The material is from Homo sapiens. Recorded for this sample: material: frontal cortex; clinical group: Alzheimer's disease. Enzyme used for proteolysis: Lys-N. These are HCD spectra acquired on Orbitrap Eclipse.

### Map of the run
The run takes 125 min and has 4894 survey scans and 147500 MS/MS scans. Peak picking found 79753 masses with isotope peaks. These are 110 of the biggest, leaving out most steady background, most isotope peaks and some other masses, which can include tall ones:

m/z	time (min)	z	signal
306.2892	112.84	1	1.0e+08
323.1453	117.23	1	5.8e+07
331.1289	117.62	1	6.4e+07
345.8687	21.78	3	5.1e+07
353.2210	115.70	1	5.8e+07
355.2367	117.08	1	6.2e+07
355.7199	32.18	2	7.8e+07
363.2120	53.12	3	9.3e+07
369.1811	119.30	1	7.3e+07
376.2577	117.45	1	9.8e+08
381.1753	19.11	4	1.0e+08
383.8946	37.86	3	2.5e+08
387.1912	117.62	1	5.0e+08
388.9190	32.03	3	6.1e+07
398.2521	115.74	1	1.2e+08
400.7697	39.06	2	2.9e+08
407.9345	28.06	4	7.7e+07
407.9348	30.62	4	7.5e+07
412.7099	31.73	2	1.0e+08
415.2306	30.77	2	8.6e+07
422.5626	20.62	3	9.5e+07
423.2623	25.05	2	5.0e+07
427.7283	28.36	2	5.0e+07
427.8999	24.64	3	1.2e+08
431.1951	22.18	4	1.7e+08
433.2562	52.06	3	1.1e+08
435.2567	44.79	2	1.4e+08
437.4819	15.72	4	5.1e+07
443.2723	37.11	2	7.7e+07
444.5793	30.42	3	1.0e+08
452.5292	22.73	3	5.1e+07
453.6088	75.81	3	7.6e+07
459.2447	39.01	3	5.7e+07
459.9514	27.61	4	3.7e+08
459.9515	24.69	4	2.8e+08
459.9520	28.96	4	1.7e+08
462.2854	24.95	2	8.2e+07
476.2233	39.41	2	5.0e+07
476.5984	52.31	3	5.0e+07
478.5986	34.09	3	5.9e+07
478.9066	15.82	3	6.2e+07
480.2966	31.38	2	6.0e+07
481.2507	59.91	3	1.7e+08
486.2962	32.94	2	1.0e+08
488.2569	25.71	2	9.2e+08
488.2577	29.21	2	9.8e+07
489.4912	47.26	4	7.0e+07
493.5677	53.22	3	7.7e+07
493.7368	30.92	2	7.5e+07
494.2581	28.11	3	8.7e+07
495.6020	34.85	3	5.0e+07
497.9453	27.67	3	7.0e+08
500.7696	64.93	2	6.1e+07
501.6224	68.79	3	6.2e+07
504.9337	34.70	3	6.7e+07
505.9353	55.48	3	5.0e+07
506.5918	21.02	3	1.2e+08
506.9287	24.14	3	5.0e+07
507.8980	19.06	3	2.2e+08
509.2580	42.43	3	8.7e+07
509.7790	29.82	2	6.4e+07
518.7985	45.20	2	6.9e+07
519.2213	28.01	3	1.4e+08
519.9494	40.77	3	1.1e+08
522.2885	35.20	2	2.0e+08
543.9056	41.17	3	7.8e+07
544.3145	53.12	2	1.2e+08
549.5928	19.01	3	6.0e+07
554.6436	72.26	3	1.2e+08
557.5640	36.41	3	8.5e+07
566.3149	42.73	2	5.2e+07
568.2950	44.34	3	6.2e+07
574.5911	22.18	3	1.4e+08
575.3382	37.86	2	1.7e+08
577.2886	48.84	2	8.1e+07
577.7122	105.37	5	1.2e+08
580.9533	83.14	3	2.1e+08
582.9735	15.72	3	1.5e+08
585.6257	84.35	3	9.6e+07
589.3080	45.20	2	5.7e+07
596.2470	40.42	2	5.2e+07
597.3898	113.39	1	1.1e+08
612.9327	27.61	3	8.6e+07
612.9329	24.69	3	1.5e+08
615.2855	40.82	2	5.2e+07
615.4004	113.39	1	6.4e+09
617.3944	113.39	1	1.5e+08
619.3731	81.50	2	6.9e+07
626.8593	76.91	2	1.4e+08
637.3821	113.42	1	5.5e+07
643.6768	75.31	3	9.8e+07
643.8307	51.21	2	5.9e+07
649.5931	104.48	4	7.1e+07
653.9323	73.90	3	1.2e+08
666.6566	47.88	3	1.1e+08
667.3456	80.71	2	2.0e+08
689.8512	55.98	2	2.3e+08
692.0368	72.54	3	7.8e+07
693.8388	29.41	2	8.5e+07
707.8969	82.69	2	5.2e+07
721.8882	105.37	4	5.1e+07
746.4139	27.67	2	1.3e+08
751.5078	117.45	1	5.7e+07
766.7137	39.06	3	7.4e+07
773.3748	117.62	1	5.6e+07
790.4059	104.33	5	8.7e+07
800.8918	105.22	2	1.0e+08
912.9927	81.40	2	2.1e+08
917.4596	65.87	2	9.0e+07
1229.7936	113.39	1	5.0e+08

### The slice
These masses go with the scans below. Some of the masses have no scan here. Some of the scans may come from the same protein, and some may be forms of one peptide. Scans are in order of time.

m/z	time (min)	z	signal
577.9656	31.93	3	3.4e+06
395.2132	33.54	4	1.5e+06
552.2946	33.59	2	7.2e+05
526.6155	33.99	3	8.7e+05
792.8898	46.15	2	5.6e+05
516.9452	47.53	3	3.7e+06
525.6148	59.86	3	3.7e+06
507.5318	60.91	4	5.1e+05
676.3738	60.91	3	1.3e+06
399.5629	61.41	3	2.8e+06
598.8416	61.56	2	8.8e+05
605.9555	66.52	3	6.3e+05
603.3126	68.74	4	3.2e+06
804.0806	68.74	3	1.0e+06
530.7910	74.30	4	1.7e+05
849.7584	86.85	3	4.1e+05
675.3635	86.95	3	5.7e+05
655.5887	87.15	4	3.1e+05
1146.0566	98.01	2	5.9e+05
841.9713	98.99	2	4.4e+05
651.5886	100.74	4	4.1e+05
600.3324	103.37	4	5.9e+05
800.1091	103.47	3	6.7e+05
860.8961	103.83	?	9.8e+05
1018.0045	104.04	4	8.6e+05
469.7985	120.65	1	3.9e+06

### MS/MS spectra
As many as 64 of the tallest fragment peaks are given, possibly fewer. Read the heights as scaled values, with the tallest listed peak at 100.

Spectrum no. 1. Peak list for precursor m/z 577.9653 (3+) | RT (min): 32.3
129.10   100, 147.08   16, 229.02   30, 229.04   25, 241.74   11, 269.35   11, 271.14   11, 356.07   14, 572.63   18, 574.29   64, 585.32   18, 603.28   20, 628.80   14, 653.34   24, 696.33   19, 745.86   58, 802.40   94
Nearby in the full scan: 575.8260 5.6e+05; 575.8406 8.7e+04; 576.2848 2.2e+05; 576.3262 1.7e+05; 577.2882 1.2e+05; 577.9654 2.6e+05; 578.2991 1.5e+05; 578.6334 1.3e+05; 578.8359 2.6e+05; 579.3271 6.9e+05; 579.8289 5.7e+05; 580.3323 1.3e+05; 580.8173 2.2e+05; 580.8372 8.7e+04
Likeliest peptide: KLVEDLRTRESEEQ (confidence 90%)
Peak identities: 147.08 (y1), 574.29 (y9^2+), 585.32 (b5), 696.33 (y11^2+), 745.86 (y12^2+), 802.40 (y13^2+)

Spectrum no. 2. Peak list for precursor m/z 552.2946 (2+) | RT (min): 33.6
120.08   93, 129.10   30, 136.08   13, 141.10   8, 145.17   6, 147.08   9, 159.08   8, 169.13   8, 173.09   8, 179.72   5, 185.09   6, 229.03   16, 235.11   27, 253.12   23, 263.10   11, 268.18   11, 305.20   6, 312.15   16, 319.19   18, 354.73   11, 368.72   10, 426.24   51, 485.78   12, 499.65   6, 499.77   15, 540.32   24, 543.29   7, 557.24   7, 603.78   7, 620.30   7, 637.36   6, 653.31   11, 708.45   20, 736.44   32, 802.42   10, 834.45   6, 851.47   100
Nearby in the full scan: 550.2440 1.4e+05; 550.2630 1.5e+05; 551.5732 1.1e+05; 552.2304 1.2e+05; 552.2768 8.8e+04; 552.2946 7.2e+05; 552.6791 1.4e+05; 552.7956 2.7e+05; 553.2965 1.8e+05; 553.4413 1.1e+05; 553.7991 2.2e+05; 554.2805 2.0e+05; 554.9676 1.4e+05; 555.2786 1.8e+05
Likeliest peptide: KRPSAPVDFS (confidence 99%)
Peak identities: 120.08 (Imm-F), 159.08 (int(SA)), 185.09 (int(PS)), 235.11 (y2-H2O), 253.12 (y2), 263.10 (int(DF)), 268.18 (b2-NH3), 312.15 (int(PVD)), 319.19 (b6^2+), 368.72 (b7^2+), 426.24 (b8^2+), 499.77 (b9^2+), 540.32 (b5), 543.29 (precursor-H2O^2+), 708.45 (a7), 736.44 (b7), 834.45 (b8-NH3), 851.47 (b8)

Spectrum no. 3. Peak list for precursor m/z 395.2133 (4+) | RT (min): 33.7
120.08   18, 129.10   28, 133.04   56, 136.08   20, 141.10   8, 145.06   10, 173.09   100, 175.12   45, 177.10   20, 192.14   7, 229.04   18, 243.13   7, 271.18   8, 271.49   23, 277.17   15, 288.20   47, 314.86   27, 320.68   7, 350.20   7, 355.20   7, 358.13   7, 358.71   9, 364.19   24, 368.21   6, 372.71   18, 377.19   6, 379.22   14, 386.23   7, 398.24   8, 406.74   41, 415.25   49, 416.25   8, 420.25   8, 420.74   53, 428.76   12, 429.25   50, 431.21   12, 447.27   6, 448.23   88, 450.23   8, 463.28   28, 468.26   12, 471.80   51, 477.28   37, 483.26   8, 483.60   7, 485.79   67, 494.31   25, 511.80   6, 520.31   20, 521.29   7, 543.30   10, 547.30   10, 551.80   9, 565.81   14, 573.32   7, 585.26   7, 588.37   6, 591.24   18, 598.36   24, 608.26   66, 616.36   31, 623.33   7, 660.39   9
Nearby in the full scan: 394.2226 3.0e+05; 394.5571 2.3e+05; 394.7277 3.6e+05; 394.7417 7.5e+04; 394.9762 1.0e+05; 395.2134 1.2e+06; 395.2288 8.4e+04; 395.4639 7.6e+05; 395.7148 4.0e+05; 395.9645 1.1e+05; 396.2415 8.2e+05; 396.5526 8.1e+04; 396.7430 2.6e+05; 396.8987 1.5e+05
Likeliest peptide: KRTDRSILC(+57.02)C(+57.02)LR (confidence 99%)
Peak identities: 133.04 (Imm-C(cam)), 175.12 (y1), 271.18 (y2-NH3), 288.20 (y2), 320.68 (b5-NH3^2+), 364.19 (b6-NH3^2+), 372.71 (b6^2+), 420.25 (b7-H2O^2+), 420.74 (b7-NH3^2+), 429.25 (b7^2+), 431.21 (y3-NH3), 448.23 (y3), 477.28 (b8-NH3^2+), 485.79 (b8^2+), 565.81 (b9^2+), 591.24 (y4-NH3), 608.26 (y4)

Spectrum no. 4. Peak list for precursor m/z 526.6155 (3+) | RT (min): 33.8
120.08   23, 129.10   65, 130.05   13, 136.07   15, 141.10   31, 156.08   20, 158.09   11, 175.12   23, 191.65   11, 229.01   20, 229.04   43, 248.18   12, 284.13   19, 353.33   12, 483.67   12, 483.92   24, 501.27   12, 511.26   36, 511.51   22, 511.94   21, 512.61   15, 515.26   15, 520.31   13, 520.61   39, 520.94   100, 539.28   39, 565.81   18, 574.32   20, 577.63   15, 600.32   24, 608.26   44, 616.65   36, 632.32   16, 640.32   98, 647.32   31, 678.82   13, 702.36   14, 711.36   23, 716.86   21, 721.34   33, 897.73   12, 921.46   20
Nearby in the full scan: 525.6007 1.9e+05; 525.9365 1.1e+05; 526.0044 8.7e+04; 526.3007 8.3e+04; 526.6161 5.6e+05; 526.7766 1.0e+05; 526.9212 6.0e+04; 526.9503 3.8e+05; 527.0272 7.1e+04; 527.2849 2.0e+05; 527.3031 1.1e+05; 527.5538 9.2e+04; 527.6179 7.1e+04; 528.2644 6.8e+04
The same neutral mass as scan 3, at another charge and at about the same time. Recurring here: scan 3's b9^2+, y1 and y4.
Likeliest peptide: KRTDRSILC(+57.02)C(+57.02)LR (confidence 99%)
Peak identities: 158.09 (y1-NH3), 175.12 (y1), 483.92 (y11^3+), 501.27 (b4), 520.61 (precursor-H2O^3+), 520.94 (precursor-NH3^3+), 539.28 (y8^2+), 565.81 (b9^2+), 608.26 (y4), 647.32 (y10^2+), 702.36 (b11^2+), 716.86 (y11-NH3^2+), 721.34 (y5), 921.46 (y7)

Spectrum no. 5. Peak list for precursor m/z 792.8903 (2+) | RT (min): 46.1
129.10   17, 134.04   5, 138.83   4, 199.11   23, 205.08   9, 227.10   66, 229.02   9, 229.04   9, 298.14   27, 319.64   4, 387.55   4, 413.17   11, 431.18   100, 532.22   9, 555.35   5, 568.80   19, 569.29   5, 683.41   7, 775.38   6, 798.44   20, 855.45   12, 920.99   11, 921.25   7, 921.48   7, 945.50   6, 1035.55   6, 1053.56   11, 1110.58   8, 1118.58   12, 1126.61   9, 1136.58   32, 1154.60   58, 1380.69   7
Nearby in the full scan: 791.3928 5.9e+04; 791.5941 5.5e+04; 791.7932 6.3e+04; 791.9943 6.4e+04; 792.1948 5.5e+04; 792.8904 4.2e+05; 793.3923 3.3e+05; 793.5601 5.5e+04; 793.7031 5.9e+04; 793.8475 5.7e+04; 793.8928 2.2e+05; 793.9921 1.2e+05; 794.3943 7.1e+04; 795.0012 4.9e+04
Likeliest peptide: KIIAEGAN(+0.98)GPTTPEAD (confidence 99%)
Peak identities: 134.04 (y1), 199.11 (int(PT)), 205.08 (y2), 227.10 (int(PE)), 298.14 (int(PEA)), 413.17 (y4-H2O), 431.18 (y4), 532.22 (y5), 555.35 (b5), 568.80 (b12-H2O^2+), 569.29 (b12-NH3^2+), 683.41 (b7), 798.44 (b8), 855.45 (b9), 1035.55 (b11-H2O), 1053.56 (b11), 1126.61 (a12), 1136.58 (b12-H2O), 1154.60 (b12), 1380.69 (b14)

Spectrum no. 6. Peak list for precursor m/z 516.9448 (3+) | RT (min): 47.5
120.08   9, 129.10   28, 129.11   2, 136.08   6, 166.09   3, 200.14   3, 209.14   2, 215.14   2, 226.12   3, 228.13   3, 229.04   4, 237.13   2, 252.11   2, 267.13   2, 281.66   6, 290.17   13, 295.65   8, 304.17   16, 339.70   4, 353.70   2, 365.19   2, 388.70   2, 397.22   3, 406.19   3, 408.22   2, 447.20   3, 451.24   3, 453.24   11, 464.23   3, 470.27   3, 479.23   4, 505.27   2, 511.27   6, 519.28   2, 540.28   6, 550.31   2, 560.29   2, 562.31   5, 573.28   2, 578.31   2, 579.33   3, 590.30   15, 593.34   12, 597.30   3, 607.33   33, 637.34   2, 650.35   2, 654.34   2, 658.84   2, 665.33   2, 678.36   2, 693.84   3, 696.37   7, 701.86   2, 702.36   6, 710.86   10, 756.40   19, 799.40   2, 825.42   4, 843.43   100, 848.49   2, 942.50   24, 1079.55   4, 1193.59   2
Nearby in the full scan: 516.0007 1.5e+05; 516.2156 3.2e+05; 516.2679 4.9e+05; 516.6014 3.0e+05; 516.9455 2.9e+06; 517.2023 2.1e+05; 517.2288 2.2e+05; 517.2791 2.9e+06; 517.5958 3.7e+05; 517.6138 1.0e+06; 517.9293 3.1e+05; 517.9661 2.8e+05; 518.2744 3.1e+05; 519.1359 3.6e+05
Likeliest peptide: KNLNHVSYGRLTF (confidence 99%)
Peak identities: 120.08 (Imm-F), 129.11 (Imm-R), 136.08 (Imm-Y), 166.09 (y1), 200.14 (int(NL-CO)), 209.14 (int(HV-CO)), 215.14 (int(LT)), 226.12 (b2-NH3), 228.13 (int(NL)), 237.13 (int(HV)), 252.11 (int(NH)), 267.13 (y2), 295.65 (b5-NH3^2+), 304.17 (b5^2+), 353.70 (b6^2+), 365.19 (int(LNH)), 388.70 (b7-NH3^2+), 397.22 (b7^2+), 453.24 (b4-NH3), 470.27 (b4), 479.23 (int(NLNH)), 511.27 (precursor-NH3^3+), 540.28 (y9^2+), 579.33 (a5), 590.30 (b5-NH3), 593.34 (y5), 597.30 (y10^2+), 607.33 (b5), 701.86 (y12-H2O^2+), 702.36 (y12-NH3^2+), 710.86 (y12^2+), 756.40 (y6), 825.42 (y7-H2O), 843.43 (y7), 942.50 (y8), 1079.55 (y9), 1193.59 (y10)

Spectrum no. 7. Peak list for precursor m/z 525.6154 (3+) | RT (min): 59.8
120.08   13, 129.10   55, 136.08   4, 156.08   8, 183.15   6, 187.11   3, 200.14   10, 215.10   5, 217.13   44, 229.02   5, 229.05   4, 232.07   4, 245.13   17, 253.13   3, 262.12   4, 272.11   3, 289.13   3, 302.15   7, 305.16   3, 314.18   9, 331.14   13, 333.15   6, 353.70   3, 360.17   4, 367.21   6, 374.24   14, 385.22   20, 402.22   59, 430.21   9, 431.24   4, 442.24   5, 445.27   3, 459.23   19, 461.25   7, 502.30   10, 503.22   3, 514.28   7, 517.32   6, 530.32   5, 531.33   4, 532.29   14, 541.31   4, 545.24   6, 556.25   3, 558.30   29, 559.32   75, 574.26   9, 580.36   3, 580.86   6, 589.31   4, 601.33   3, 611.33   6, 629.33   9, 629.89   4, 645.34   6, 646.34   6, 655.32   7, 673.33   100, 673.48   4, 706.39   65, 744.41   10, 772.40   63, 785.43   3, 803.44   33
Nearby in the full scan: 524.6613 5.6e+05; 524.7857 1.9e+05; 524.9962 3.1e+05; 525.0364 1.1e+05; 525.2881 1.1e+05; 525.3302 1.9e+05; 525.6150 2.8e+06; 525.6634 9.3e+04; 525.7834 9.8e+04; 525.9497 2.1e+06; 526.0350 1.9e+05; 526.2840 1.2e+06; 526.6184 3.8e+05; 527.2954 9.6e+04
Likeliest peptide: KC(+57.02)AVVDVPFGGAKAGV (confidence 99%)
Peak identities: 120.08 (Imm-F), 187.11 (int(VD-CO)), 200.14 (int(AK)), 215.10 (int(VD)), 217.13 (int(PF-CO)), 232.07 (int(C(+57.02)A)), 245.13 (int(PF)), 262.12 (int(FGG)), 272.11 (b2-NH3), 289.13 (b2), 302.15 (int(PFG)), 314.18 (int(GGAK)), 331.14 (int(C(+57.02)AV)), 333.15 (int(FGGA)), 353.70 (y8^2+), 360.17 (b3), 374.24 (y4), 402.22 (y9^2+), 430.21 (int(C(+57.02)AVV)), 431.24 (a4), 445.27 (y5), 459.23 (b4), 502.30 (y6), 558.30 (b5), 559.32 (y7), 645.34 (a6), 655.32 (b6-H2O), 673.33 (b6), 706.39 (y8), 744.41 (a7), 772.40 (b7), 803.44 (y9)

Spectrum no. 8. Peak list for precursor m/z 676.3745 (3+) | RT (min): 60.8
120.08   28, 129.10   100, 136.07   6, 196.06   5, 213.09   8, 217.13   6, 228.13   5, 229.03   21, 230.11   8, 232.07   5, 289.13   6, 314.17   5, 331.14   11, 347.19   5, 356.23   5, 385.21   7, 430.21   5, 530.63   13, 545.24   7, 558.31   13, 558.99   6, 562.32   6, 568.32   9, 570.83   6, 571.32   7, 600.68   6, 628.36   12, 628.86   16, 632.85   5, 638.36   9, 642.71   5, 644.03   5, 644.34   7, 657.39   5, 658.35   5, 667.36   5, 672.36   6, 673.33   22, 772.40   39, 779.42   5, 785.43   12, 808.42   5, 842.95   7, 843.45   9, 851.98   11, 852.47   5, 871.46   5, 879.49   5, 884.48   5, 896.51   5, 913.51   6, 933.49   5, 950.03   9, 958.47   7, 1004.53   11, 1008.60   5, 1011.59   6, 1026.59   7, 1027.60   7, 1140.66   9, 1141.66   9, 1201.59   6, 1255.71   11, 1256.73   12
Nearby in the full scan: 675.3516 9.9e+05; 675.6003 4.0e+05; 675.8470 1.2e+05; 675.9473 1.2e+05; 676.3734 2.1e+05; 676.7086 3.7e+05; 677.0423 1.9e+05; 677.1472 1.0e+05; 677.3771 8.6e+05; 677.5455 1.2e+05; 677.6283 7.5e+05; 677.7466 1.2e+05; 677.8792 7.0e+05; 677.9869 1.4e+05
Relative to scan 7, this peptide measures about 452.28 Da heavier. Shared peaks include that scan's b2, b5, b6 and b7. Shifted by that mass, divided by the ion's charge: scan 7's y7 to 1011.59 (y11 here), y9 to 1255.71 (y13 here), y9^2+ to 628.36 (y13^2+ here).
Likeliest peptide: KC(+57.02)AVVDVPFGGAKAGVKINP (confidence 90%)
Peak identities: 120.08 (Imm-F), 213.09 (y2-NH3), 228.13 (int(AGV)), 230.11 (y2), 289.13 (b2), 314.17 (int(VVD)), 331.14 (int(C(+57.02)AV)), 356.23 (int(KIN)), 385.21 (int(AVVD)), 430.21 (int(C(+57.02)AVV)), 558.31 (b5), 571.32 (y12-NH3^2+), 628.36 (y13^2+), 628.86 (y13^2+ isotope), 673.33 (b6), 772.40 (b7), 842.95 (b17^2+), 843.45 (b17^2+ isotope), 950.03 (y19^2+), 1011.59 (y11), 1141.66 (y12-NH3), 1201.59 (b12), 1255.71 (y13)

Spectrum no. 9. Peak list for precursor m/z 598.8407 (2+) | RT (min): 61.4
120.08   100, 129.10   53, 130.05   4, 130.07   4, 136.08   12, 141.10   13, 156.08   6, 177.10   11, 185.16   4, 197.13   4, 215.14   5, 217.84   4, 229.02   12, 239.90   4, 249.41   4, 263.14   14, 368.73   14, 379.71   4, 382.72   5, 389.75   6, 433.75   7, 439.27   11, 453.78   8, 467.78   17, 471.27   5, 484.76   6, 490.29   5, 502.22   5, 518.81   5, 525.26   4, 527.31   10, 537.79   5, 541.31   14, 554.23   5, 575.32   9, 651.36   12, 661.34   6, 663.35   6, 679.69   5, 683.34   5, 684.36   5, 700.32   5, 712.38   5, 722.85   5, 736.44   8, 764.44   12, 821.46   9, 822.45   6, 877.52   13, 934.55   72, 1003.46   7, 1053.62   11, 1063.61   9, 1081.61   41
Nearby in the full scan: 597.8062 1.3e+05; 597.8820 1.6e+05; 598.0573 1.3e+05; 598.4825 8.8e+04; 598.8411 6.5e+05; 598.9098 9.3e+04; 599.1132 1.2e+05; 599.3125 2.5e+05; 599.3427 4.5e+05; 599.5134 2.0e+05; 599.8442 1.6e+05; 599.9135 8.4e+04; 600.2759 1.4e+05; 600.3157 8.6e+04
Likeliest peptide: KLQHGSILGFP (confidence 99%)
Peak identities: 120.08 (Imm-F), 263.14 (y2), 382.72 (b7^2+), 439.27 (b8^2+), 467.78 (b9^2+), 541.31 (b10^2+), 651.36 (b6), 736.44 (a7), 764.44 (b7), 877.52 (b8), 934.55 (b9), 1053.62 (a10), 1063.61 (b10-H2O), 1081.61 (b10)

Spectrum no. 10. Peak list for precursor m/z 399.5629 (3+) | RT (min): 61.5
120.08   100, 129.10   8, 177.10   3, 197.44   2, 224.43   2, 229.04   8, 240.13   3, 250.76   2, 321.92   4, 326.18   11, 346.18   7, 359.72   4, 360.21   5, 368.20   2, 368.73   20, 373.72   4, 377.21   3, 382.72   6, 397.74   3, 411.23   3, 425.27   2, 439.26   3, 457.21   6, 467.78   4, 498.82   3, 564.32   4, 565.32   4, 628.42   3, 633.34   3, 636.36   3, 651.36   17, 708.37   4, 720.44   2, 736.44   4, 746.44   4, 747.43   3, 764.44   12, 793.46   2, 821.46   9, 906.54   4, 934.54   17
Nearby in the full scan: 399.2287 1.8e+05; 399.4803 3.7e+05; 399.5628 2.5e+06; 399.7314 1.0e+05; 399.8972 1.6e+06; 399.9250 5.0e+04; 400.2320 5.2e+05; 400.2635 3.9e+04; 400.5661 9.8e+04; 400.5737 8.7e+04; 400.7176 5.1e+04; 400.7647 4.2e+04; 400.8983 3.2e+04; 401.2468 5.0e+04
Same neutral mass as scan 9, at another charge and at about the same time. Shared peaks include scan 9's b6, b7, b7^2+, b8^2+, b9 and b9^2+.
Likeliest peptide: KLQHGSILGFP (confidence 99%)
Peak identities: 120.08 (Imm-F), 326.18 (b6^2+), 373.72 (b7-H2O^2+), 382.72 (b7^2+), 439.26 (b8^2+), 467.78 (b9^2+), 564.32 (b5), 633.34 (b6-H2O), 651.36 (b6), 736.44 (a7), 746.44 (b7-H2O), 764.44 (b7), 934.54 (b9)

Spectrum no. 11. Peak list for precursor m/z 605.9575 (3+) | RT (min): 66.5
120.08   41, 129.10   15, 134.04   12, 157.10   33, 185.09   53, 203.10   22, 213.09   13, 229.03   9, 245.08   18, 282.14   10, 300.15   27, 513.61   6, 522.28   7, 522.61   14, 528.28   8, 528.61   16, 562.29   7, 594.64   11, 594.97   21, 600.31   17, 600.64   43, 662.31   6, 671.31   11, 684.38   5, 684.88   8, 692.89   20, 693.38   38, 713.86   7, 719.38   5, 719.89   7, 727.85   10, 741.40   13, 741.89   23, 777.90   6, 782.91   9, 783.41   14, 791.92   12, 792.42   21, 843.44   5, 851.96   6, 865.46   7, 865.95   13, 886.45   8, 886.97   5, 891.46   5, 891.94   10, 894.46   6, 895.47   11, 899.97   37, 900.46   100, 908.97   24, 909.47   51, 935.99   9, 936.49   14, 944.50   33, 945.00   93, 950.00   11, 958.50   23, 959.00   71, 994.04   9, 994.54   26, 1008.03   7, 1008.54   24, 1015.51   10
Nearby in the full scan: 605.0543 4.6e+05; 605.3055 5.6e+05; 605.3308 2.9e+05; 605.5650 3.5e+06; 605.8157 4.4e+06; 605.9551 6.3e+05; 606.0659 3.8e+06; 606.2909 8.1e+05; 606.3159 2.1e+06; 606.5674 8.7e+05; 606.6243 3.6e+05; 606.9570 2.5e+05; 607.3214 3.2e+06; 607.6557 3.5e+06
Likeliest peptide: KM(+15.99)VEGFFDRGASIVED (confidence 60%)
Peak identities: 120.08 (Imm-F), 134.04 (y1), 245.08 (y2-H2O), 662.31 (b12-H2O^2+), 671.31 (b12^2+), 727.85 (b13^2+)

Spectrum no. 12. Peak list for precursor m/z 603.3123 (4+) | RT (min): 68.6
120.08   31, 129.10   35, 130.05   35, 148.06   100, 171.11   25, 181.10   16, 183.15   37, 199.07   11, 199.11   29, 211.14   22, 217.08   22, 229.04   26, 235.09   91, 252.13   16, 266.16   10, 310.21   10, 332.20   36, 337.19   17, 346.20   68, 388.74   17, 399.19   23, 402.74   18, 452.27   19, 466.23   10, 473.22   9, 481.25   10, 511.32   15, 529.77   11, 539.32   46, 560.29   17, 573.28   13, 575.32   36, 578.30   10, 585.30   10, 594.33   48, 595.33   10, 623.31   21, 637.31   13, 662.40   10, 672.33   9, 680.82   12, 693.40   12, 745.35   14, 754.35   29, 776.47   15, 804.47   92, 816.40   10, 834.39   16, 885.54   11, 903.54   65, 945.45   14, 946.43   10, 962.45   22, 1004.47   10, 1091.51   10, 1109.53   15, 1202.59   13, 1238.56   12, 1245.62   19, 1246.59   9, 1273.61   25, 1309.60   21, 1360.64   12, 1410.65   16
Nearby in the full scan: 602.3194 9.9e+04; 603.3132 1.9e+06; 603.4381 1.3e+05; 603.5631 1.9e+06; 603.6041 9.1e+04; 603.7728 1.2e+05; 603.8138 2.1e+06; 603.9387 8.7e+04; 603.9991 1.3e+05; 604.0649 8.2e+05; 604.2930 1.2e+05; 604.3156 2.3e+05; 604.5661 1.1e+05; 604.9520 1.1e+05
Likeliest peptide: KHGGTIPIVPTAEFQDRISGASE (confidence 99%)
Peak identities: 120.08 (Imm-F), 130.05 (y1-H2O), 148.06 (y1), 171.11 (int(PT-CO)), 181.10 (int(PT-H2O)), 183.15 (int(IP-CO)), 199.11 (int(PT)), 211.14 (int(IP)), 217.08 (y2-H2O), 235.09 (y2), 266.16 (b2), 310.21 (int(PIV)), 337.19 (b7-H2O^2+), 346.20 (b7^2+), 399.19 (int(PTAE)), 402.74 (b8^2+), 452.27 (b9^2+), 473.22 (y9-NH3^2+), 481.25 (b5), 594.33 (b6), 745.35 (y14-H2O^2+), 754.35 (y14^2+), 804.47 (b8), 834.39 (y8), 885.54 (b9-H2O), 903.54 (b9), 962.45 (y9), 1091.51 (y10-H2O), 1109.53 (y10), 1238.56 (y11), 1309.60 (y12), 1410.65 (y13)

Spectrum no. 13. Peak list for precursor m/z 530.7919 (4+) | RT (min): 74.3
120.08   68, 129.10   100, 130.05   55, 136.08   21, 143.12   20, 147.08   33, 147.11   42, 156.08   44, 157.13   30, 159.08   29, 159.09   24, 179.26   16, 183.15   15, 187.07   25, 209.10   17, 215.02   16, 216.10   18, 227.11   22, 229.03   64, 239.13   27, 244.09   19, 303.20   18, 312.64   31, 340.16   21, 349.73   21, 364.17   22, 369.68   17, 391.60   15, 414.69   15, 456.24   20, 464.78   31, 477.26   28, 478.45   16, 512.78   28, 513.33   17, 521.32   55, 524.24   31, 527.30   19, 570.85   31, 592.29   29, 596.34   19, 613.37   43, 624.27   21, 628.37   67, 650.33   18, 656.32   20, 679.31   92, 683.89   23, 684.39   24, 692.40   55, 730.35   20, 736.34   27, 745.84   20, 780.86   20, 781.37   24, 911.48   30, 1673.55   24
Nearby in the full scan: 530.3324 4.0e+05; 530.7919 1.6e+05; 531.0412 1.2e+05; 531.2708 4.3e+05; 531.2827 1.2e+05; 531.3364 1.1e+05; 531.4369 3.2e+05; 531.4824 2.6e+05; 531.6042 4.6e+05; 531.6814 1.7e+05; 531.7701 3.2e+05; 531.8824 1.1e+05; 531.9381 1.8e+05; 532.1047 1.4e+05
Likeliest peptide: KHQDDLQDVIGRAVEIGVK (confidence 90%)
Peak identities: 129.10 (y1-H2O), 147.11 (y1), 303.20 (y3), 312.64 (b5^2+), 456.24 (int(LQDV)), 464.78 (y9^2+), 521.32 (y10^2+), 570.85 (y11^2+), 624.27 (b5), 628.37 (y12^2+), 683.89 (y13-NH3^2+), 684.39 (y13-NH3^2+ isotope), 692.40 (y13^2+), 730.35 (b13-NH3^2+)

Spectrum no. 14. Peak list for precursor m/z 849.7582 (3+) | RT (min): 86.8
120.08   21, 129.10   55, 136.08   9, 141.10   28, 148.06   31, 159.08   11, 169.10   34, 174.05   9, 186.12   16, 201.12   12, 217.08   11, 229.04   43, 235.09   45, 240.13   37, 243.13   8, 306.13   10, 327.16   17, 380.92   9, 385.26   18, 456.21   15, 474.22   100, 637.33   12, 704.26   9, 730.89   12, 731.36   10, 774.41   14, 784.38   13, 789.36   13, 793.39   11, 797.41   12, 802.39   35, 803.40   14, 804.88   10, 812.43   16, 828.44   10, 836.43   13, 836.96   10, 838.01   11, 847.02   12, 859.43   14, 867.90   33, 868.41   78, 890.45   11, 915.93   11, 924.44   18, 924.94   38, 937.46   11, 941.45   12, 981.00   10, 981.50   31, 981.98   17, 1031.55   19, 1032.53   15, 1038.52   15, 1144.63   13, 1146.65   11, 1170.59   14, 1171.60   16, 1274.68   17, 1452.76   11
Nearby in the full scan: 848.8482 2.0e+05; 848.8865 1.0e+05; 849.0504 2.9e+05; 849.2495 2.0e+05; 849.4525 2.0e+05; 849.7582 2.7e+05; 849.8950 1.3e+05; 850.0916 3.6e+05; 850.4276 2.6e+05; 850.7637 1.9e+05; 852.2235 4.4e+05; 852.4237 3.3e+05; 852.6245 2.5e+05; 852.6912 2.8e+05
Likeliest peptide: (+57.02)-KAKPYEGSILEADC(+57.02)DILIPAASE (confidence 50%) or KAK(+57.02)PYEGSILEADC(+57.02)DILIPAASE (confidence 20%) or K(+57.02)AKPYEGSILEADC(+57.02)DILIPAASE (confidence 15%)
Peak identities for the leading candidate: 120.08 (b2-H2O^2+), 136.08 (Imm-Y), 148.06 (y1), 186.12 (b1), 217.08 (y2-H2O), 235.09 (y2), 240.13 (b2-NH3), 306.13 (y3), 327.16 (int(PAAS)), 385.26 (b3), 456.21 (y5-H2O), 474.22 (y5), 774.41 (b6), 867.90 (b15^2+), 915.93 (b16-NH3^2+), 924.44 (b16^2+), 924.94 (b16^2+ isotope), 981.00 (b17^2+), 1031.55 (b9), 1144.63 (b10)

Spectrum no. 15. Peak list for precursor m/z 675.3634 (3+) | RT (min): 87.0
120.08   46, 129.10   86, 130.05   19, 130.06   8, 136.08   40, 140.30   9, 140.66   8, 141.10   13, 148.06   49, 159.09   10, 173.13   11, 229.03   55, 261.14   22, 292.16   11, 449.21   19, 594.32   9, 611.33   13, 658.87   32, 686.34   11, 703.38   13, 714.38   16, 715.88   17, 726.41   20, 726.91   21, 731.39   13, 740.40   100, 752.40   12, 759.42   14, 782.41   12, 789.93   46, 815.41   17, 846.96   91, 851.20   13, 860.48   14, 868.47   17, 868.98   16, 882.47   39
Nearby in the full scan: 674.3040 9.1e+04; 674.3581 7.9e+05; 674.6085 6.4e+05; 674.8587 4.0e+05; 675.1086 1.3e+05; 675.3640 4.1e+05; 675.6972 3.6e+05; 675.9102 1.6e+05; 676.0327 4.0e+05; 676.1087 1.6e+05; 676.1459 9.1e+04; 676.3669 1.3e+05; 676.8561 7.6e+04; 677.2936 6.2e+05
Likeliest peptide: KYNLGLDLRTAAYVNAIE (confidence 90%)
Peak identities: 130.05 (y1-H2O), 136.08 (Imm-Y), 148.06 (y1), 261.14 (y2), 292.16 (b2), 658.87 (b12^2+), 715.88 (y13-H2O^2+), 731.39 (b13-H2O^2+), 740.40 (b13^2+), 789.93 (b14^2+), 846.96 (b15^2+), 882.47 (b16^2+)

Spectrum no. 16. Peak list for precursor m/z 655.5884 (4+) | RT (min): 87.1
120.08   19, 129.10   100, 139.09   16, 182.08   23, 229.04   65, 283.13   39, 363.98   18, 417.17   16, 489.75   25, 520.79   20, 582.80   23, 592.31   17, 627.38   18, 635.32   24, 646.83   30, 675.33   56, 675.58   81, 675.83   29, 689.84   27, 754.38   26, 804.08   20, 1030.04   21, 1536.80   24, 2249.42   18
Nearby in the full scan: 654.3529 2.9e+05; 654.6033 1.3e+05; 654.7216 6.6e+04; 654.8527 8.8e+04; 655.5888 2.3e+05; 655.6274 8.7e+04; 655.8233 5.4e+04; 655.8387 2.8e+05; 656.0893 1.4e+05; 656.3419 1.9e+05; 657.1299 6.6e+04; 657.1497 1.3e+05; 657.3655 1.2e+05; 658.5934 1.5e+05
Likeliest peptide: KGGIRYSTDVSVDEVKALASLM(+15.99)TY (confidence 90%)
Peak identities: 182.08 (y1), 283.13 (y2), 489.75 (b9^2+), 582.80 (b11^2+), 689.84 (b13^2+), 754.38 (b14^2+), 1030.04 (b20-H2O^2+)

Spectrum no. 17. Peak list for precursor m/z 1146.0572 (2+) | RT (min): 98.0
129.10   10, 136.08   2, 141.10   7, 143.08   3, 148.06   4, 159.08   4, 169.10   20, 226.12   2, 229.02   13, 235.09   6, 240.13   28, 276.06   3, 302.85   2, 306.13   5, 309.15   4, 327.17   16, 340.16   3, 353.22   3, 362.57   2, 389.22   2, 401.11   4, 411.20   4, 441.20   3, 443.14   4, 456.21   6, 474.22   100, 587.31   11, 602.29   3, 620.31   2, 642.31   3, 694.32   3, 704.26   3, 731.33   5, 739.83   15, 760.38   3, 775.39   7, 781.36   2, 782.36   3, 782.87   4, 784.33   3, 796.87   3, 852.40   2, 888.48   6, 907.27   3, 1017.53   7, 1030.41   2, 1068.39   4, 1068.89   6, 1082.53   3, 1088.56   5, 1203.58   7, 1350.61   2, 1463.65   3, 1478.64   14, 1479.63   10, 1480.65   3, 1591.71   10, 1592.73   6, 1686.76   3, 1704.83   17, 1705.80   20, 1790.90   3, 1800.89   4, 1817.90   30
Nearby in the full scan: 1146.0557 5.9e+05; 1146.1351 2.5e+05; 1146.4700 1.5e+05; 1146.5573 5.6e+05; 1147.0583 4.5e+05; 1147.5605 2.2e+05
Likeliest peptide: KPYEGSILEADC(+57.02)DILIPAASE (confidence 99%)
Peak identities: 136.08 (Imm-Y), 141.10 (int(PA-CO)), 143.08 (int(AA)), 148.06 (y1), 159.08 (int(AS)), 169.10 (int(PA)), 235.09 (y2), 240.13 (int(PAA)), 276.06 (int(DC(+57.02))), 306.13 (y3), 327.17 (int(PAAS)), 353.22 (int(IPAA)), 389.22 (b3), 456.21 (y5-H2O), 474.22 (y5), 587.31 (y6), 602.29 (b11^2+), 739.83 (b13^2+), 775.39 (b7), 888.48 (b8), 1017.53 (b9), 1088.56 (b10), 1203.58 (b11), 1478.64 (b13), 1591.71 (b14), 1800.89 (b16-NH3), 1817.90 (b16)

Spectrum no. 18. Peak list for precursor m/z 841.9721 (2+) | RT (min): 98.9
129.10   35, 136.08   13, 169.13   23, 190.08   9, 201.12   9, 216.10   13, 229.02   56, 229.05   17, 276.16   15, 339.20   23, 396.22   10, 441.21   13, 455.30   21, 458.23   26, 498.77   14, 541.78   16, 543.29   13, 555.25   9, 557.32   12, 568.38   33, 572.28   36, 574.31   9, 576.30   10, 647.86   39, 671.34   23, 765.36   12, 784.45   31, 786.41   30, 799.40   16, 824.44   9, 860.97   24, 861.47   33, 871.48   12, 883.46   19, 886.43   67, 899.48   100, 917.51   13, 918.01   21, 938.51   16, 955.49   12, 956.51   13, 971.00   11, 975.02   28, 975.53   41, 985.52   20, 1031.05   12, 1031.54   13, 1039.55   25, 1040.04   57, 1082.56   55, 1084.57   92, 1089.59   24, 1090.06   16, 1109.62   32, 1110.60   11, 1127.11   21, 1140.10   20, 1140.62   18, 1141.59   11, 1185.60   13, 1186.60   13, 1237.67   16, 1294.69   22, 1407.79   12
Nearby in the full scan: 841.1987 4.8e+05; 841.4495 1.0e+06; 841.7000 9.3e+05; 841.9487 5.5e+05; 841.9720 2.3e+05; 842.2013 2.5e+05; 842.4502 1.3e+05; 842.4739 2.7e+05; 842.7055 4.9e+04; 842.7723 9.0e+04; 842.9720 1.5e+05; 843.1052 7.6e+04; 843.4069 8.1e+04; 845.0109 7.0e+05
Likeliest peptide: KSVLEGGDIPLQGLSGL (confidence 90%)
Peak identities: 276.16 (y3), 339.20 (int(PLQ)), 396.22 (int(PLQG)), 498.77 (b10^2+), 557.32 (b5), 574.31 (y6), 647.86 (b13^2+), 784.45 (y8), 786.41 (b8), 871.48 (a9), 899.48 (b9), 1109.62 (b11), 1237.67 (b12), 1294.69 (b13), 1407.79 (b14)
Another precursor seems to contribute: KGVGIISEGNETVEDIAARLNIPVSQVNPRDA/4 at m/z 841.19, with 455.30 (b5), 458.23 (y4), 568.38 (b6), 572.28 (y5), 671.34 (y6), 799.40 (y7), 886.43 (y8), 1082.56 (y10), 1084.57 (b11), 1185.60 (b12)

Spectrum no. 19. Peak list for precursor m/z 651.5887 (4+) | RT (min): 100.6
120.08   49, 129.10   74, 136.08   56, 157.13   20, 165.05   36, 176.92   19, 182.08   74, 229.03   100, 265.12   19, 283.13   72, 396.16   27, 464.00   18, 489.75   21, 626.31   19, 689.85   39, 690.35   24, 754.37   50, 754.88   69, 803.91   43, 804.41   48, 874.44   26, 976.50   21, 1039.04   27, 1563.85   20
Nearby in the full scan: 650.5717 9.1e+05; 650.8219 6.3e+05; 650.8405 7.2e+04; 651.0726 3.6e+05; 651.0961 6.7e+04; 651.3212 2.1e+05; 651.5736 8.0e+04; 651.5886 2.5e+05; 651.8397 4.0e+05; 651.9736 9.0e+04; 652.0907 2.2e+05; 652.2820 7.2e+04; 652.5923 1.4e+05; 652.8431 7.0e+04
Against scan 16, this peptide measures about 16.00 Da lighter. Shared peaks include that scan's b9^2+, b13^2+, b14^2+, y1 and y2.
Likeliest peptide: KGGIRYSTDVSVDEVKALASLMTY (confidence 90%)
Peak identities: 136.08 (Imm-Y), 182.08 (y1), 265.12 (y2-H2O), 283.13 (y2), 396.16 (y3-H2O), 489.75 (b9^2+), 689.85 (b13^2+), 754.37 (b14^2+), 754.88 (y14-H2O^2+), 803.91 (b15^2+), 804.41 (y15-H2O^2+), 1039.04 (b20^2+)

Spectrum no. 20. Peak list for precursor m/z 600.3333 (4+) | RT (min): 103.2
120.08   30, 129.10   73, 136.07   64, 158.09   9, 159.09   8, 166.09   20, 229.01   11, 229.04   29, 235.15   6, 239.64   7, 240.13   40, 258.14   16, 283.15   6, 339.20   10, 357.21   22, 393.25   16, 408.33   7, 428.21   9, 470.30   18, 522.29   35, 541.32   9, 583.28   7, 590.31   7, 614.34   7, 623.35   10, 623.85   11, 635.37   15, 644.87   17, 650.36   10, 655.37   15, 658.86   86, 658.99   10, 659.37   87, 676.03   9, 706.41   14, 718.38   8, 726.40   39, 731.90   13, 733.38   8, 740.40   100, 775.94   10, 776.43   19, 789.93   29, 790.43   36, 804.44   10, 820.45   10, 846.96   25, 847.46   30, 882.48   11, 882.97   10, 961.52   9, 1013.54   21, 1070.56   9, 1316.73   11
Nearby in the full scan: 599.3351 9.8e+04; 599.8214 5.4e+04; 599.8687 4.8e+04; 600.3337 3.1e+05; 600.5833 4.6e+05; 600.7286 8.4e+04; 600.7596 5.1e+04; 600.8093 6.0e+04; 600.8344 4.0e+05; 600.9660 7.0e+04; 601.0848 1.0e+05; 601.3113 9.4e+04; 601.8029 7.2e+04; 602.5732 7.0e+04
Against scan 15, the neutral mass is about 374.24 Da heavier. Shared peaks include scan 15's b12^2+, b13^2+, b14^2+, b15^2+ and b16^2+. Shifted by that mass: scan 15's y1 to 522.29 (y4 here), y2 to 635.37 (y5 here).
Likeliest peptide: KYNLGLDLRTAAYVNAIEKVF (confidence 99%)
Peak identities: 120.08 (Imm-F), 136.07 (Imm-Y), 166.09 (y1), 240.13 (int(EK-H2O)), 258.14 (int(EK)), 339.20 (int(EKV-H2O)), 357.21 (int(EKV)), 393.25 (y3), 428.21 (int(NAIE)), 470.30 (int(IEKV)), 522.29 (y4), 614.34 (b11-H2O^2+), 623.35 (b11^2+), 623.85 (b11^2+ isotope), 635.37 (y5), 650.36 (b12-NH3^2+), 658.86 (b12^2+), 659.37 (b12^2+ isotope), 706.41 (y6), 731.90 (b13-NH3^2+), 740.40 (b13^2+), 789.93 (b14^2+), 790.43 (b14^2+ isotope), 804.44 (b7), 820.45 (y7), 846.96 (b15^2+), 847.46 (b15^2+ isotope), 882.48 (b16^2+), 1316.73 (b12)

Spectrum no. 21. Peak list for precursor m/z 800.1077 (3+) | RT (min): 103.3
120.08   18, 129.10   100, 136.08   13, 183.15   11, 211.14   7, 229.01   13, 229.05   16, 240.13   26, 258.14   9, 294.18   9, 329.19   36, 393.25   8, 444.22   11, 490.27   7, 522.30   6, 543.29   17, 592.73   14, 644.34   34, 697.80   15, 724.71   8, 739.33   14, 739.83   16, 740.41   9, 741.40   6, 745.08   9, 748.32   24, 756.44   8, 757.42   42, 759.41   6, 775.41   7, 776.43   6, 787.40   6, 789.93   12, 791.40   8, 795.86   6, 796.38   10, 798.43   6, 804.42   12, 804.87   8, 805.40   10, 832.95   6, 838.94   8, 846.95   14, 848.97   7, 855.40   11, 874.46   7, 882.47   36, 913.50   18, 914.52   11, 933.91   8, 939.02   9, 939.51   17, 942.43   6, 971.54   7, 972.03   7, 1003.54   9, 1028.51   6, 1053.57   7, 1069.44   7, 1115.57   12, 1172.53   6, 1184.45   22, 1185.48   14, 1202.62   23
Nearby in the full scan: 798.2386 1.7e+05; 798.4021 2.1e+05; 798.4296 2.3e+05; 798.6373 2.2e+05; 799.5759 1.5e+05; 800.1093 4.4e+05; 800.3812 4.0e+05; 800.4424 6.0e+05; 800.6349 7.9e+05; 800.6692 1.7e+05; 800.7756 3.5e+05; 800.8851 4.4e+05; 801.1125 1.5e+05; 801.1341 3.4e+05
Same neutral mass as scan 20, in a different charge state and at about the same time. Shared peaks include scan 20's b7, b13^2+, b14^2+, b15^2+, b16^2+, y3 and y4.
Likeliest peptide: KYNLGLDLRTAAYVNAIEKVF (confidence 90%)
Peak identities: 120.08 (Imm-F), 136.08 (Imm-Y), 393.25 (y3), 522.30 (y4), 740.41 (b13^2+), 741.40 (y13^2+), 776.43 (a7), 787.40 (b7-NH3), 789.93 (b14^2+), 804.42 (b7), 846.95 (b15^2+), 882.47 (b16^2+), 939.02 (b17^2+), 939.51 (b17^2+ isotope), 1003.54 (b18^2+)

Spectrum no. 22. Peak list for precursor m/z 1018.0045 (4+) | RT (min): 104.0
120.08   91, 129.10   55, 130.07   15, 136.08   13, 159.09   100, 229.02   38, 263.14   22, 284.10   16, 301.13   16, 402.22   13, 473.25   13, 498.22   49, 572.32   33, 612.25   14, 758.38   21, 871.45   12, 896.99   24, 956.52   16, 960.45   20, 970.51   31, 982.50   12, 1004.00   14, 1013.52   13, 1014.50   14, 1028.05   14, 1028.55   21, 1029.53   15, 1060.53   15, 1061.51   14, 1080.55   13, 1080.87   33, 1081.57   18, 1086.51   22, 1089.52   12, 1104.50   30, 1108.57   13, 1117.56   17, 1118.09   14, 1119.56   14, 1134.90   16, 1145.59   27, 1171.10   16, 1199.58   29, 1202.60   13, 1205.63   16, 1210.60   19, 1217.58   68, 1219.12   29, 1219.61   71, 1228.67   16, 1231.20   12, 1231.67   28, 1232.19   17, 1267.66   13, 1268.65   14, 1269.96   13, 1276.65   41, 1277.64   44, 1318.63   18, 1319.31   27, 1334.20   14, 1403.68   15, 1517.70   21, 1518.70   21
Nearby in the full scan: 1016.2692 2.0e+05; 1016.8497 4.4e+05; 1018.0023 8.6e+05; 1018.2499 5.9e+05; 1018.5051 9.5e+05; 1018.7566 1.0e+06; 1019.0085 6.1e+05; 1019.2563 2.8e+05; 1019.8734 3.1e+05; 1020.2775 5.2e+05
Likeliest peptide: KC(+57.02)IAVGESDGSIWNPDGIDPKELEDFKLQHGSILGFP (confidence 90%)
Peak identities: 120.08 (Imm-F), 159.09 (Imm-W), 263.14 (y2), 301.13 (int(WN)), 402.22 (b3), 473.25 (b4), 498.22 (int(PDGID)), 572.32 (b5), 758.38 (b7), 960.45 (b9), 970.51 (y17-H2O^2+), 1013.52 (precursor-H2O^4+), 1028.05 (y18^2+), 1028.55 (y18^2+ isotope), 1086.51 (b11-H2O), 1104.50 (b11), 1199.58 (y33^3+), 1217.58 (b12), 1219.12 (y22-H2O^2+), 1219.61 (y22-NH3^2+), 1267.66 (y23-H2O^2+), 1276.65 (y23^2+), 1318.63 (b36^3+), 1403.68 (b13), 1517.70 (b14), 1518.70 (b14 isotope)

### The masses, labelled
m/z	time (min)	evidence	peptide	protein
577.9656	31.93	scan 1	KLVEDLRTRESEEQ	GLUD1
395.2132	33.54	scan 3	KRTDRSILC(+57.02)C(+57.02)LR	PTGES3
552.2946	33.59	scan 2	KRPSAPVDFS	MESD
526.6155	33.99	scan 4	KRTDRSILC(+57.02)C(+57.02)LR	PTGES3
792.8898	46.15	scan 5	KIIAEGAN(+0.98)GPTTPEAD	GLUD1 (or a close relative)
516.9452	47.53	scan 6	KNLNHVSYGRLTF	GLUD1 (or a close relative)
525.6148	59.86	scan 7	KC(+57.02)AVVDVPFGGAKAGV	GLUD1 (or a close relative)
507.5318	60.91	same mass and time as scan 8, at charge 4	KC(+57.02)AVVDVPFGGAKAGVKINP	GLUD1 (or a close relative)
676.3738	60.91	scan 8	KC(+57.02)AVVDVPFGGAKAGVKINP	GLUD1 (or a close relative)
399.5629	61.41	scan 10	KLQHGSILGFP	GLUD1 (or a close relative)
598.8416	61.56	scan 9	KLQHGSILGFP	GLUD1 (or a close relative)
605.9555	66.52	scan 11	KM(+15.99)VEGFFDRGASIVED (uncertain)	GLUD1 (or a close relative), if the peptide is right
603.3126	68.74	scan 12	KHGGTIPIVPTAEFQDRISGASE	GLUD1
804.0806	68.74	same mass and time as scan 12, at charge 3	KHGGTIPIVPTAEFQDRISGASE	GLUD1
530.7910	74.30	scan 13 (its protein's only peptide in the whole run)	KHQDDLQDVIGRAVEIGVK	TATDN1 (rests on one peptide)
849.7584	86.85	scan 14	(+57.02)-KAKPYEGSILEADC(+57.02)DILIPAASE (site uncertain)	GLUD1
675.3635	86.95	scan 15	KYNLGLDLRTAAYVNAIE	GLUD1 (or a close relative)
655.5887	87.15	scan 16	KGGIRYSTDVSVDEVKALASLM(+15.99)TY	GLUD1 (or a close relative)
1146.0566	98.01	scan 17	KPYEGSILEADC(+57.02)DILIPAASE	GLUD1
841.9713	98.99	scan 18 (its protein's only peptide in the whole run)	KSVLEGGDIPLQGLSGL	SORBS1 (or a close relative) (rests on one peptide)
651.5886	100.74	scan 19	KGGIRYSTDVSVDEVKALASLMTY	GLUD1 (or a close relative)
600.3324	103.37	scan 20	KYNLGLDLRTAAYVNAIEKVF	GLUD1 (or a close relative)
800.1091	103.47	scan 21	KYNLGLDLRTAAYVNAIEKVF	GLUD1 (or a close relative)
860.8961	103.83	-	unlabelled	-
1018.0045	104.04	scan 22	KC(+57.02)IAVGESDGSIWNPDGIDPKELEDFKLQHGSILGFP	GLUD1 (or a close relative)
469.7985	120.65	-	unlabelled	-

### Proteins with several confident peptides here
- Scans 1, 5, 6, 7, 8, 9, 10, 12, 14, 15, 16, 17, 19, 20, 21 and 22: 13 peptides of Glutamate dehydrogenase 1, mitochondrial (GLUD1, P00367). These scans cover residues 84-97, 147-190, 326-385, 399-414, 444-456, 480-502 and 527-547 of its 558 residues. 9 of the peptides could also come from a close relative. Scan 11 may belong here too.